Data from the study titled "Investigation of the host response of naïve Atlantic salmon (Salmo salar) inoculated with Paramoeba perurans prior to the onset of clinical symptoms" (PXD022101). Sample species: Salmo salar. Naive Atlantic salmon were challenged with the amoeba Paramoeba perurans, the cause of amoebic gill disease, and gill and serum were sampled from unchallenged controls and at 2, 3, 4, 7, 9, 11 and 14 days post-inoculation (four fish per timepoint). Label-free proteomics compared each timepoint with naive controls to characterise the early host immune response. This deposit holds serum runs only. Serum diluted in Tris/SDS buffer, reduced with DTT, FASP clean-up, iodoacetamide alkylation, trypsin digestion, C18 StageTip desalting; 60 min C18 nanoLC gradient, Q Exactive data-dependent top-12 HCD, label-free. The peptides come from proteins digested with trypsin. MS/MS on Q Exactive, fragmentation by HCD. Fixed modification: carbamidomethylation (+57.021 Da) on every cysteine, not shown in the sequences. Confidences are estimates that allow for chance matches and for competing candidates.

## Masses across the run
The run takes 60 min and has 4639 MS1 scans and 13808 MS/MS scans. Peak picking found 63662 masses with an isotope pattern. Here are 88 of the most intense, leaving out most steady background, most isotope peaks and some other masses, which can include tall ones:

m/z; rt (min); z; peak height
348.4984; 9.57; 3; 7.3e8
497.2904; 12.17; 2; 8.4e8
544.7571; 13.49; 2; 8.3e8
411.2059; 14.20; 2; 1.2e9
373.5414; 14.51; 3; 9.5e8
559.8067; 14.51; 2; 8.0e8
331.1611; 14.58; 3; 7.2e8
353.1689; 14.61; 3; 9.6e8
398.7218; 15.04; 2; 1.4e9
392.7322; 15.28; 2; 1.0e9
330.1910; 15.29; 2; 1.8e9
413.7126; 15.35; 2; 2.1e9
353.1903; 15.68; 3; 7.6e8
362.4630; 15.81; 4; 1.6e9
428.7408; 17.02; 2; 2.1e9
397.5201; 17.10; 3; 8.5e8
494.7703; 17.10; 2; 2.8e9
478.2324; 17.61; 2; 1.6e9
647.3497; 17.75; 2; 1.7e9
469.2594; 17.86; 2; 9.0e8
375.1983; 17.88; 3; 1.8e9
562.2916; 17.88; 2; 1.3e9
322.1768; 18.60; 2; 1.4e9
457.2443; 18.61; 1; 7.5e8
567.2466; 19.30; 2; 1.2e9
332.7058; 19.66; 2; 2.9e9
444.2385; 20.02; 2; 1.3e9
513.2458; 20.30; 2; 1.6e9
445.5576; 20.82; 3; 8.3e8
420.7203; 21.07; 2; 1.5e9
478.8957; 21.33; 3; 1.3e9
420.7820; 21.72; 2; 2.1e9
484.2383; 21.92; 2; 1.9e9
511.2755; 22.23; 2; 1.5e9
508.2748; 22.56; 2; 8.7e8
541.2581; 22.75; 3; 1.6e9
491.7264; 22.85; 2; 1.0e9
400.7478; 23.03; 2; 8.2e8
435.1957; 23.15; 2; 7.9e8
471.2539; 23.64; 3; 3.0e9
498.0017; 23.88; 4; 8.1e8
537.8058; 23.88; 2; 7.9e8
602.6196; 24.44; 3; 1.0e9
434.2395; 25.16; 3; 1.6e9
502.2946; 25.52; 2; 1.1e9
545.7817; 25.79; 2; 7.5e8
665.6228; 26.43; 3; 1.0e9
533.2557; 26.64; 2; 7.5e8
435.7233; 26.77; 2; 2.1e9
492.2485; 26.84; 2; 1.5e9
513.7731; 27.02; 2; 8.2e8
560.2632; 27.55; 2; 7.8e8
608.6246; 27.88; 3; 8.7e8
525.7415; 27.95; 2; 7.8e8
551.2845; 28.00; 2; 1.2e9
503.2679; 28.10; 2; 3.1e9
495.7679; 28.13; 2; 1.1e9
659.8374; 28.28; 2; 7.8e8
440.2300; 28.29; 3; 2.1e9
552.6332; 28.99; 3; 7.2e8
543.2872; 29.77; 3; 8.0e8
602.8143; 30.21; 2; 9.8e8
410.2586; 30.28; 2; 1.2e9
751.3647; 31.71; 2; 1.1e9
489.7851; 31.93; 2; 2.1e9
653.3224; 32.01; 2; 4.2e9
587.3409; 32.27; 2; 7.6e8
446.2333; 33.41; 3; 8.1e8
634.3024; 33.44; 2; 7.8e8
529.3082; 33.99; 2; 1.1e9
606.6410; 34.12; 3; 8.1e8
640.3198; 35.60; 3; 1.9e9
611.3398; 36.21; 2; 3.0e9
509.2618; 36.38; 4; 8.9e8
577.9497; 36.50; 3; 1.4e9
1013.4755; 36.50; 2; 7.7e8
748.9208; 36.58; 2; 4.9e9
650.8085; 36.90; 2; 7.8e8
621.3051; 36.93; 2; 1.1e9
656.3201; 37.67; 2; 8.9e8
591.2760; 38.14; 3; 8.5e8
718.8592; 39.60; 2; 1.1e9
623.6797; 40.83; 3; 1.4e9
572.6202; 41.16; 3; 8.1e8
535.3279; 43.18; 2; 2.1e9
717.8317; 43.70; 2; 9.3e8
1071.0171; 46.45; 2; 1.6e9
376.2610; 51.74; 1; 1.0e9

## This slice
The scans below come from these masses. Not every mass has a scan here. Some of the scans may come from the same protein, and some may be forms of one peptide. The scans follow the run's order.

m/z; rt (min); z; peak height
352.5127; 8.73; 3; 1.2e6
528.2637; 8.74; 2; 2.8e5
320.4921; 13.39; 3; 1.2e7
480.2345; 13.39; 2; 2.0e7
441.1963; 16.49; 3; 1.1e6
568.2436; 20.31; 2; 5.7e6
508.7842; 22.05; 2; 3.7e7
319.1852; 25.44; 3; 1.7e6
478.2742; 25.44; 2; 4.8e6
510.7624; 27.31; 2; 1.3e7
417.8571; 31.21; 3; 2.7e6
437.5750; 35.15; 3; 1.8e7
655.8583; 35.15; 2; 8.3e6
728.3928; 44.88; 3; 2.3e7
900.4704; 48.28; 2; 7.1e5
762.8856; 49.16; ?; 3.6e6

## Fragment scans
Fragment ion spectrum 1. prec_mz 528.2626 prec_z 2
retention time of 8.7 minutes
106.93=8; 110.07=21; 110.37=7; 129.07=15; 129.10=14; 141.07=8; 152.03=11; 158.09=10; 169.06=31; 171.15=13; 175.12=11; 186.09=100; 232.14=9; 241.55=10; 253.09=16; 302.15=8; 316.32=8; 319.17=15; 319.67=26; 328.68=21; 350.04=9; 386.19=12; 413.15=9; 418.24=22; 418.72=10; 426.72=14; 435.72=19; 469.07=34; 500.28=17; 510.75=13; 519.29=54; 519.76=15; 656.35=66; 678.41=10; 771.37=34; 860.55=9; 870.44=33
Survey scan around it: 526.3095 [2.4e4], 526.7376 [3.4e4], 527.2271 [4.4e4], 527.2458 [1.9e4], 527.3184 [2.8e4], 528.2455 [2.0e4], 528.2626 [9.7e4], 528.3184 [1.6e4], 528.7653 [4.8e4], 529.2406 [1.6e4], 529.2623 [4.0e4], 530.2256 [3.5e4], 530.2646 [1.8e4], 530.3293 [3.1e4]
Match: GQVDHTVSGR
Certainty: high
Competing matches: none close
Peak labels: [(110.07, "imm(H)"), (158.09, "a2"), (169.06, "b2-NH3"), (175.12, "y1"), (186.09, "b2"), (232.14, "y2"), (253.09, "internal-DH"), (302.15, "y3-NH3"), (319.17, "y3"), (319.67, "y6-H2O++"), (328.68, "y6++"), (386.19, "y7++"), (418.24, "y4"), (426.72, "y8-H2O++"), (435.72, "y8++"), (519.29, "y5"), (519.76, "p-NH3++"), (656.35, "y6"), (771.37, "y7"), (870.44, "y8")]

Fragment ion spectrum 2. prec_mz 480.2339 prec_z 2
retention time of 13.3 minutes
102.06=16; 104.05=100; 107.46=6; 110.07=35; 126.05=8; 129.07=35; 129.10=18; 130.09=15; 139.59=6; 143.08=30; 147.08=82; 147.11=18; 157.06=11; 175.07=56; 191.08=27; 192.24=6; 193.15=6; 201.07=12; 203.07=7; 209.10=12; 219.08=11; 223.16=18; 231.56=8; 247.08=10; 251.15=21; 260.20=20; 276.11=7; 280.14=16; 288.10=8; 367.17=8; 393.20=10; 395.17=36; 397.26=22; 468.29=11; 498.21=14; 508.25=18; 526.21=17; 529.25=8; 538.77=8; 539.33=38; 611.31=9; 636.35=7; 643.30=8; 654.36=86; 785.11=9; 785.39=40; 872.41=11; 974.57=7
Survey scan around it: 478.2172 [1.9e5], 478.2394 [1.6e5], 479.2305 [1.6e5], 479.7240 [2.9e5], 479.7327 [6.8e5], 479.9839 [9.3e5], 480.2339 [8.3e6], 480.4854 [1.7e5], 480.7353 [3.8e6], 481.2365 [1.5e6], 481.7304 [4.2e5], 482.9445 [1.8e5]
Match: SSMDAAHIK
Certainty: high
Competing matches: none close
Peak labels: [(104.05, "imm(M)"), (110.07, "imm(H)"), (129.10, "y1-H2O"), (130.09, "y1-NH3"), (143.08, "internal-AA"), (147.08, "a2"), (147.11, "y1"), (157.06, "b2-H2O"), (175.07, "b2"), (191.08, "internal-SM-CO"), (201.07, "internal-SM-H2O"), (209.10, "internal-AH"), (219.08, "internal-SM"), (223.16, "internal-HI-CO"), (247.08, "internal-MD"), (251.15, "internal-HI"), (260.20, "y2"), (280.14, "internal-AAH"), (288.10, "b3-H2O"), (393.20, "y7++"), (395.17, "internal-DAAH"), (397.26, "y3"), (468.29, "y4"), (539.33, "y5"), (636.35, "y6-H2O"), (654.36, "y6"), (785.39, "y7")]

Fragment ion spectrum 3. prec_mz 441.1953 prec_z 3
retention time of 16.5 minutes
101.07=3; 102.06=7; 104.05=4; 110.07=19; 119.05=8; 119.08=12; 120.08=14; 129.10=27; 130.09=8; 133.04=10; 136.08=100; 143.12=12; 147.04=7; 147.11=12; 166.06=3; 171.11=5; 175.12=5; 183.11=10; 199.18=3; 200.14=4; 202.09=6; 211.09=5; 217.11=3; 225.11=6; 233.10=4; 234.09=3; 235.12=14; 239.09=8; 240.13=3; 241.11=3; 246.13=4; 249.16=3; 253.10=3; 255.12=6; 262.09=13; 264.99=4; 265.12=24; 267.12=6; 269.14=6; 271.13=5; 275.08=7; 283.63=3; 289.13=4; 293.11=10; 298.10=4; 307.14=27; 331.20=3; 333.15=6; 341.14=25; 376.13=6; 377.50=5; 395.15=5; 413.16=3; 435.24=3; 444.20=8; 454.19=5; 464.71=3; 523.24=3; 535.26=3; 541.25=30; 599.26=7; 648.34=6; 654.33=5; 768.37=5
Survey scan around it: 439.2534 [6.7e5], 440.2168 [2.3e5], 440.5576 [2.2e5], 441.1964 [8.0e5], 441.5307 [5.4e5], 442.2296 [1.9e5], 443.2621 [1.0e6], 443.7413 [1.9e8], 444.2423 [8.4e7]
Match: YETCNIPHCK
Certainty: high
Competing matches: none close
Peak labels: [(102.06, "imm(E)"), (110.07, "imm(H)"), (129.10, "y1-H2O"), (130.09, "y1-NH3"), (133.04, "imm(C(cam))"), (136.08, "imm(Y)"), (147.11, "y1"), (234.09, "internal-TC-CO"), (235.12, "internal-PH"), (262.09, "internal-TC"), (265.12, "a2"), (271.13, "y4++"), (275.08, "internal-CN"), (289.13, "y2-H2O"), (293.11, "b2"), (298.10, "internal-HC"), (307.14, "y2"), (376.13, "internal-TCN"), (395.15, "internal-PHC"), (444.20, "y3"), (464.71, "y7++"), (523.24, "y4-H2O"), (541.25, "y4"), (654.33, "y5"), (768.37, "y6")]

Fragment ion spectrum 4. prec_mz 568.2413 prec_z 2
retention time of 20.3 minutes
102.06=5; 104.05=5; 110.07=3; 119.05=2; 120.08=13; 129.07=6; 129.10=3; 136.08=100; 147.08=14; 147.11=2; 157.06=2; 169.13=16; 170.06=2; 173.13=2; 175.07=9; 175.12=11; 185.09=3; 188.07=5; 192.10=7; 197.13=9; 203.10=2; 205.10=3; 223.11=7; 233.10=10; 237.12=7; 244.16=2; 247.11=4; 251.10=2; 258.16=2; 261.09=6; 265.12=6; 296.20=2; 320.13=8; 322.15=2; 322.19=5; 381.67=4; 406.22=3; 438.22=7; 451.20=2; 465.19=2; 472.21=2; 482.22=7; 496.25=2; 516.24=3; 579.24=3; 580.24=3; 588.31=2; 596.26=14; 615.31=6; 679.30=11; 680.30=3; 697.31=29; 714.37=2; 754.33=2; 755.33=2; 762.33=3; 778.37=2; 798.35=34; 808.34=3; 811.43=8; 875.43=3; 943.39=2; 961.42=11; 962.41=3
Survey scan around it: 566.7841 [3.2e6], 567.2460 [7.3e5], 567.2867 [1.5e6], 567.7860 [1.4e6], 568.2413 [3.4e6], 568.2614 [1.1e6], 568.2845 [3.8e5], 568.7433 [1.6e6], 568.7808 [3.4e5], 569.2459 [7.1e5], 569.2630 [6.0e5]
Match: SSYTTNCFR
Certainty: fairly high
Competing matches: none close
Peak labels: [(120.08, "imm(F)"), (136.08, "imm(Y)"), (147.08, "a2"), (157.06, "b2-H2O"), (175.07, "b2"), (175.12, "y1"), (185.09, "internal-TT-H2O"), (203.10, "internal-TT"), (223.11, "internal-SY-CO"), (237.12, "internal-YT-CO"), (247.11, "internal-YT-H2O"), (251.10, "internal-SY"), (265.12, "internal-YT"), (320.13, "b3-H2O"), (322.19, "y2"), (465.19, "y3-NH3"), (472.21, "y7-H2O++"), (482.22, "y3"), (579.24, "y4-NH3"), (596.26, "y4"), (679.30, "y5-H2O"), (697.31, "y5"), (798.35, "y6"), (961.42, "y7")]

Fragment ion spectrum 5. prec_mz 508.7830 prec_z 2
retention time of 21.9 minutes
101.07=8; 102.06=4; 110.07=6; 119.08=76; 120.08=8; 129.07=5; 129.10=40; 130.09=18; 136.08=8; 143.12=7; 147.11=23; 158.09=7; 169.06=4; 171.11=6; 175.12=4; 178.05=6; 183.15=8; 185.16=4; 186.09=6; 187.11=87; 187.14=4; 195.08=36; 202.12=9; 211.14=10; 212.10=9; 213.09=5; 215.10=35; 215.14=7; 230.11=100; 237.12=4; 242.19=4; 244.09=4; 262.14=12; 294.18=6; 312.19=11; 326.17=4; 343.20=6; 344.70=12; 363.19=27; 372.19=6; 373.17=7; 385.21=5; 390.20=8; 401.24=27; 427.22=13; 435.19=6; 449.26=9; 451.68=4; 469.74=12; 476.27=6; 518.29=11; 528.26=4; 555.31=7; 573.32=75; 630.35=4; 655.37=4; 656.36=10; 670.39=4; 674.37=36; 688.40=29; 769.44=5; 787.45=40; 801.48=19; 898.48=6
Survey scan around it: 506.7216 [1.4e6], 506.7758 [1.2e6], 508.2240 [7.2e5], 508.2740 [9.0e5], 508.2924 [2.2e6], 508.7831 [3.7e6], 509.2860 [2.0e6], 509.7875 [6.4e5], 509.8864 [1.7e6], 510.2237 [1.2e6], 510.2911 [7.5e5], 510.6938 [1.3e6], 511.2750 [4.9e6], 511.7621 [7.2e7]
Match: TQITPLTDK
Certainty: high
Competing matches: none close
Peak labels: [(101.07, "imm(Q)"), (129.10, "y1-H2O"), (130.09, "y1-NH3"), (147.11, "y1"), (183.15, "internal-PL-CO"), (187.14, "internal-IT-CO"), (202.12, "a2"), (211.14, "internal-PL"), (212.10, "b2-H2O"), (213.09, "b2-NH3"), (215.14, "internal-IT"), (230.11, "b2"), (262.14, "y2"), (294.18, "internal-ITP-H2O"), (312.19, "internal-ITP"), (326.17, "b3-NH3"), (343.20, "b3"), (363.19, "y3"), (427.22, "b4-NH3"), (449.26, "y8-H2O++"), (476.27, "y4"), (555.31, "y5-H2O"), (573.32, "y5"), (656.36, "y6-H2O"), (674.37, "y6"), (769.44, "y7-H2O"), (787.45, "y7"), (898.48, "y8-NH3")]
Likely co-fragmented peptide: DVLGLKQDK (2+), giving b2 215.10, b4 385.21, y3 390.20, y4 518.29, y6 688.40, y7 801.48

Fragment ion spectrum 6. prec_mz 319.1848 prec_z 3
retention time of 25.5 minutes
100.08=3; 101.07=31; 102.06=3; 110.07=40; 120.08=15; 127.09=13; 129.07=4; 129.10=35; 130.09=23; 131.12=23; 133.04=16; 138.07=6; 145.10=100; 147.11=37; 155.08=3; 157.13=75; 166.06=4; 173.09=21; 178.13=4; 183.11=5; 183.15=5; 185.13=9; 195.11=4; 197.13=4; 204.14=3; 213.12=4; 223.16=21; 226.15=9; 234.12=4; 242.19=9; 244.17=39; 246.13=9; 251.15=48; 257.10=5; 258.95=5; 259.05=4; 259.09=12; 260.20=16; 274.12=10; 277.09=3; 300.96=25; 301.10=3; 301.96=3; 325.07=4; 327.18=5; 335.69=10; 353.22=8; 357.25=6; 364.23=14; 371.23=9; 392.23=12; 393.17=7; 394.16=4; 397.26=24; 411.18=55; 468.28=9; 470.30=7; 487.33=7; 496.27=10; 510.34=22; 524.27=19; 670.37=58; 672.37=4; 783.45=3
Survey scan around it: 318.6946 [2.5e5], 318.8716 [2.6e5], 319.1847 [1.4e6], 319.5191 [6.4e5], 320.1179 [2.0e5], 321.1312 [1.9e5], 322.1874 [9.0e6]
Match: TALCLHIK
Certainty: high
Competing matches: none close
Peak labels: [(110.07, "imm(H)"), (129.10, "y1-H2O"), (130.09, "y1-NH3"), (133.04, "imm(C(cam))"), (145.10, "a2"), (147.11, "y1"), (155.08, "b2-H2O"), (173.09, "b2"), (242.19, "y2-H2O"), (260.20, "y2"), (327.18, "y5-NH3++"), (335.69, "y5++"), (364.23, "internal-LHI"), (392.23, "y6++"), (397.26, "y3"), (411.18, "internal-CLH"), (510.34, "y4"), (524.27, "internal-LCLH"), (670.37, "y5"), (783.45, "y6")]

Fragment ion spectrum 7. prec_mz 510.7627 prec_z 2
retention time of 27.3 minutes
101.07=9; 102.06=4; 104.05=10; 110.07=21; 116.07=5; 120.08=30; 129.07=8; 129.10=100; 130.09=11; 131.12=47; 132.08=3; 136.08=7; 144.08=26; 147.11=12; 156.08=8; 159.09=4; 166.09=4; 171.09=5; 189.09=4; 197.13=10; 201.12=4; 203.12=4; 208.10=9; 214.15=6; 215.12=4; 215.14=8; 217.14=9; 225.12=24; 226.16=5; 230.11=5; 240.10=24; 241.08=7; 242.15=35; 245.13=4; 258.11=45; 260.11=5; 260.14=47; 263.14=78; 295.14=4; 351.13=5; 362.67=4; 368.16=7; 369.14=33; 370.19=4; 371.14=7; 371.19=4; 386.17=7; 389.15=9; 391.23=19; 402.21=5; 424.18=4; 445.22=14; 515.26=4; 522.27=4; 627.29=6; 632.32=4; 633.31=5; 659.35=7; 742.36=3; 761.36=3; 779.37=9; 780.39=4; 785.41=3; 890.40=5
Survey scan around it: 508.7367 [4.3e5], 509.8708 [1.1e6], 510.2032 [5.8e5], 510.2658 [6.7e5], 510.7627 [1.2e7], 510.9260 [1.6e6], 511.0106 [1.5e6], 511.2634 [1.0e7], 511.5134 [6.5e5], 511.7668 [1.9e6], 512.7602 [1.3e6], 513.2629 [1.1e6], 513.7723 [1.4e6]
Match: IQEQMKPF
Certainty: high
Competing matches: none close
Peak labels: [(101.07, "imm(Q)"), (102.06, "imm(E)"), (104.05, "imm(M)"), (120.08, "imm(F)"), (166.09, "y1"), (214.15, "a2"), (225.12, "b2-NH3"), (242.15, "b2"), (245.13, "y2-H2O"), (263.14, "y2"), (368.16, "internal-QEQ-H2O"), (371.14, "internal-EQM-H2O"), (386.17, "internal-QEQ"), (389.15, "internal-EQM"), (391.23, "y3"), (445.22, "y7-H2O++"), (522.27, "y4"), (633.31, "y5-NH3"), (761.36, "y6-H2O"), (890.40, "y7-NH3")]

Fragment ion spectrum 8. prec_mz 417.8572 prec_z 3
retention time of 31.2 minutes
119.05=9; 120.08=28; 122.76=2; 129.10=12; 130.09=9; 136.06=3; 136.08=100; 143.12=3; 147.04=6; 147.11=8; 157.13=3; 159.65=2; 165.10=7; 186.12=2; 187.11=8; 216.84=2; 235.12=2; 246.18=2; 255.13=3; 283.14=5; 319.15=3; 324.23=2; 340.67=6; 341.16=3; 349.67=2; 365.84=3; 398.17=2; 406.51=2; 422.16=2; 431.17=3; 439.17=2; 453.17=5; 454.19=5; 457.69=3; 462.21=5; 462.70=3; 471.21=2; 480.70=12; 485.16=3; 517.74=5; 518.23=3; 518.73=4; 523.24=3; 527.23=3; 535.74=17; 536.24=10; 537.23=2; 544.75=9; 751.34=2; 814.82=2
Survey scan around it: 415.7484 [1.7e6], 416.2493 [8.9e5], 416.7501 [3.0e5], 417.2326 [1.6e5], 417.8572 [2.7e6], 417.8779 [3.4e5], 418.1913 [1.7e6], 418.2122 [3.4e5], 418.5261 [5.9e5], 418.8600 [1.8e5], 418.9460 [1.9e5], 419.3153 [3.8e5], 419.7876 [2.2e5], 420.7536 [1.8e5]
Match: YFQDAIETVK with a calcium ion in place of two protons (+37.947 Da) (unlocalised)
Certainty: fairly high
Competing matches: none close
Peak labels: [(120.08, "imm(F)"), (129.10, "y1-H2O"), (130.09, "y1-NH3"), (136.08, "imm(Y)"), (147.11, "y1"), (246.18, "y2"), (283.14, "a2"), (340.67, "y6-H2O++"), (341.16, "y6-NH3++"), (349.67, "y6++"), (462.21, "y8-H2O++"), (462.70, "y8-NH3++"), (471.21, "y8++"), (535.74, "y9-H2O++"), (536.24, "y9-NH3++"), (544.75, "y9++")]

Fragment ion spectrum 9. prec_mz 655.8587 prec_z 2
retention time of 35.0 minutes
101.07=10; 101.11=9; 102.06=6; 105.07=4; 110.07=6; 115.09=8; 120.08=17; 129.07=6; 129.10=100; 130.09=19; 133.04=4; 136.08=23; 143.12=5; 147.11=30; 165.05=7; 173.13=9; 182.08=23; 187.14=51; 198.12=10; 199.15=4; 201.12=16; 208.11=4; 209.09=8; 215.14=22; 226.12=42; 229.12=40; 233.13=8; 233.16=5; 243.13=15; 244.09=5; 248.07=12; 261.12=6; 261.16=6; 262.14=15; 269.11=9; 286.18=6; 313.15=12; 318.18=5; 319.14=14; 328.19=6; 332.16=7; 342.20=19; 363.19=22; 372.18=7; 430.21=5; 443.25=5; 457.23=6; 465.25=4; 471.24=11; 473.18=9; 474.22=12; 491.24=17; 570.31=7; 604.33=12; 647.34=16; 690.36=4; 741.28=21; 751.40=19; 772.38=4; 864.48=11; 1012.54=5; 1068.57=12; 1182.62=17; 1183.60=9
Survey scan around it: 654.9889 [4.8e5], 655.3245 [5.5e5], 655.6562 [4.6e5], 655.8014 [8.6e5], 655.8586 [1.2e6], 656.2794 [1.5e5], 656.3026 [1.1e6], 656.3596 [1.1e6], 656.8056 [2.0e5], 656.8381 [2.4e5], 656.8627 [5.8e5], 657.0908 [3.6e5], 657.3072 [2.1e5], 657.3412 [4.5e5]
Match: KNGFLFIQTDK
Certainty: high
Competing matches: none close
Peak labels: [(101.07, "imm(Q)"), (101.11, "a1"), (120.08, "imm(F)"), (129.10, "y1-H2O"), (130.09, "y1-NH3"), (147.11, "y1"), (226.12, "b2-NH3"), (262.14, "y2"), (318.18, "internal-GFL"), (319.14, "internal-NGF"), (363.19, "y3"), (430.21, "b4-NH3"), (465.25, "internal-GFLF"), (474.22, "y4-NH3"), (491.24, "y4"), (604.33, "y5"), (647.34, "p-NH3++"), (690.36, "b6-NH3"), (751.40, "y6"), (864.48, "y7"), (1068.57, "y9"), (1182.62, "y10")]

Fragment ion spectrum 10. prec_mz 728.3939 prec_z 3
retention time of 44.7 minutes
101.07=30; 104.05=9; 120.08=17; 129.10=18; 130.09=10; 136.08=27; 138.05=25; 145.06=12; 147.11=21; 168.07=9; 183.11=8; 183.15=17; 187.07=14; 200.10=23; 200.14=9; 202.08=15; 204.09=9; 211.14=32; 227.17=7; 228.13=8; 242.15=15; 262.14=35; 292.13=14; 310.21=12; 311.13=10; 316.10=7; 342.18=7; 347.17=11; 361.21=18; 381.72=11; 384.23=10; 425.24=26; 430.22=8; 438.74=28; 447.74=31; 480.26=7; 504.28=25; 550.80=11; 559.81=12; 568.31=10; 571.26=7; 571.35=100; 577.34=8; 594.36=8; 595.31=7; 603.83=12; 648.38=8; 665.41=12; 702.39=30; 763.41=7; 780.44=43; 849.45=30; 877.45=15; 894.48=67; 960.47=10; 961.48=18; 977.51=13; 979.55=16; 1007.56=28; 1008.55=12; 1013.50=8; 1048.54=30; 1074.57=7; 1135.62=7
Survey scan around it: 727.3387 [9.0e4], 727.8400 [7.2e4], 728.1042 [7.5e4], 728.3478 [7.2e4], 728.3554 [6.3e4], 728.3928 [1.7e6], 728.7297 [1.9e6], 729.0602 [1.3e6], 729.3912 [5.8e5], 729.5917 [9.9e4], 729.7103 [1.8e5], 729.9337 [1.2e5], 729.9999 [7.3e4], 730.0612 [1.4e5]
Match: QVRPIADNLQAQFMPLVDK
Certainty: high
Competing matches: none close
Peak labels: [(101.07, "a1"), (104.05, "imm(M)"), (120.08, "imm(F)"), (129.10, "y1-H2O"), (130.09, "y1-NH3"), (147.11, "y1"), (183.15, "internal-PI-CO"), (187.07, "internal-AD"), (200.10, "internal-QA"), (200.14, "a2"), (211.14, "internal-PI"), (228.13, "b2"), (242.15, "internal-LQ"), (262.14, "y2"), (310.21, "internal-PLV"), (342.18, "internal-MPL"), (347.17, "internal-AQF"), (361.21, "y3"), (381.72, "b7-H2O++"), (384.23, "b3"), (425.24, "internal-PLVD"), (438.74, "b8-H2O++"), (447.74, "b8++"), (480.26, "y8-H2O++"), (504.28, "b9++"), (559.81, "b10-NH3++"), (568.31, "b10++"), (571.35, "y5"), (577.34, "b5-NH3"), (594.36, "b5"), (595.31, "b11-NH3++"), (603.83, "b11++"), (648.38, "b6-NH3"), (665.41, "b6"), (702.39, "y6"), (763.41, "b7-NH3"), (780.44, "b7"), (849.45, "y7"), (877.45, "b8-NH3"), (894.48, "b8"), (960.47, "y8-NH3"), (977.51, "y8"), (1007.56, "b9"), (1048.54, "y9"), (1135.62, "b10")]

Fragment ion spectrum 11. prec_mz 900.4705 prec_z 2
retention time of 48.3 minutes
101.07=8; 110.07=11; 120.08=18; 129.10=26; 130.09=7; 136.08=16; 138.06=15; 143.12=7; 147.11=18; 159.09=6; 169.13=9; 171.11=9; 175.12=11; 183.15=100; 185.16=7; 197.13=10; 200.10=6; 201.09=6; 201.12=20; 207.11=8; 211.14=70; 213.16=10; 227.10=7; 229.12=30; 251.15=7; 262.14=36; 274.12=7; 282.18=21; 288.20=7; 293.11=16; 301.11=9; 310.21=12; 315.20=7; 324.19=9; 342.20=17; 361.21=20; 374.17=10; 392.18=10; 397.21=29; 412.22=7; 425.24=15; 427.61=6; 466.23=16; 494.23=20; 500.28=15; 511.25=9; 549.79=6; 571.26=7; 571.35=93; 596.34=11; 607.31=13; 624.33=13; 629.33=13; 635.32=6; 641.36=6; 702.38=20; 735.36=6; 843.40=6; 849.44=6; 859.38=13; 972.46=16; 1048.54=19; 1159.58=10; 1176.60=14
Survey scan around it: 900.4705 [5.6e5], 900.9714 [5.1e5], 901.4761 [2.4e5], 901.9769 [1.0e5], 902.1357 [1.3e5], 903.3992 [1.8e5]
Relative to scan 10, this peptide measures about 383.23 Da lighter. The peaks in common include scan 10's y1, y2, y3, y5, y6, y7 and y9. Shifted by that mass: scan 10's b6 to 282.18 (b3 here), b7 to 397.21 (b4 here), b8 to 511.25 (b5 here), b9 to 624.33 (b6 here).
Match: PIADNLQAQFMPLVDK
Certainty: high
Competing matches: none close
Peak labels: [(101.07, "imm(Q)"), (120.08, "imm(F)"), (129.10, "y1-H2O"), (130.09, "y1-NH3"), (147.11, "y1"), (183.15, "a2"), (185.16, "internal-LV-CO"), (200.10, "internal-QA"), (211.14, "b2"), (213.16, "internal-LV"), (262.14, "y2"), (282.18, "b3"), (301.11, "internal-ADN"), (310.21, "internal-PLV"), (361.21, "y3"), (397.21, "b4"), (425.24, "internal-PLVD"), (494.23, "b5-NH3"), (511.25, "b5"), (571.35, "y5"), (596.34, "a6"), (607.31, "b6-NH3"), (624.33, "b6"), (702.38, "y6"), (735.36, "b7-NH3"), (849.44, "y7"), (1048.54, "y9"), (1159.58, "y10-NH3"), (1176.60, "y10")]

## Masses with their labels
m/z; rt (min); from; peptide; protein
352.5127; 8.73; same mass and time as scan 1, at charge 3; GQVDHTVSGR; Hepatocyte growth factor-like protein isoform X1 (A0A1S3LE48)
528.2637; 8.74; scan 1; GQVDHTVSGR; Hepatocyte growth factor-like protein isoform X1 (A0A1S3LE48)
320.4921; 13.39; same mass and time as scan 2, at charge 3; SSMDAAHIK; Complement C5 isoform X1 (A0A1S3PRG9)
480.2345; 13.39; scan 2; SSMDAAHIK; Complement C5 isoform X1 (A0A1S3PRG9)
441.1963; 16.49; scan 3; YETCNIPHCK; Hepatocyte growth factor-like protein isoform X1 (A0A1S3LE48)
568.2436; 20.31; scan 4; SSYTTNCFR; Hepatocyte growth factor-like protein isoform X1 (A0A1S3LE48)
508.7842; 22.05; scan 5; TQITPLTDK; AFP4
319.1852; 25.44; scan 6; TALCLHIK; a variant or close relative of Hepatocyte growth factor-like protein isoform X1 (A0A1S3LE48)
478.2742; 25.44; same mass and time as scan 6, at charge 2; TALCLHIK; a variant or close relative of Hepatocyte growth factor-like protein isoform X1 (A0A1S3LE48)
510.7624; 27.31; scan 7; IQEQMKPF; AFP4
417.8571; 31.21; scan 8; YFQDAIETVK, carrying a calcium ion in place of two protons (+37.947 Da) at an undetermined site; AFP4
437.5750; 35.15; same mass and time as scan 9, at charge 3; KNGFLFIQTDK; Complement C5 isoform X1 (A0A1S3PRG9)
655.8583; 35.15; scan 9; KNGFLFIQTDK; Complement C5 isoform X1 (A0A1S3PRG9)
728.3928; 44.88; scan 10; QVRPIADNLQAQFMPLVDK; AFP4
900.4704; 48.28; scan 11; PIADNLQAQFMPLVDK; AFP4
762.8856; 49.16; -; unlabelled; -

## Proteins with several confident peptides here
- Scans 1, 3, 4 and 6: 4 peptides of Hepatocyte growth factor-like protein isoform X1 (LOC106566001, A0A1S3LE48) or of its close relatives.
- Scans 2 and 9: 2 peptides of Complement C5 isoform X1 (c5, A0A1S3PRG9). These scans cover residues 58-66 and 121-131 of its 1692 residues.
- Scans 5, 7, 8, 10 and 11: 5 peptides of Type-4 ice-structuring protein LS-12 (AFP4, B5XDA4). These scans cover residues 37-46, 63-71, 79-86 and 93-111 of its 145 residues.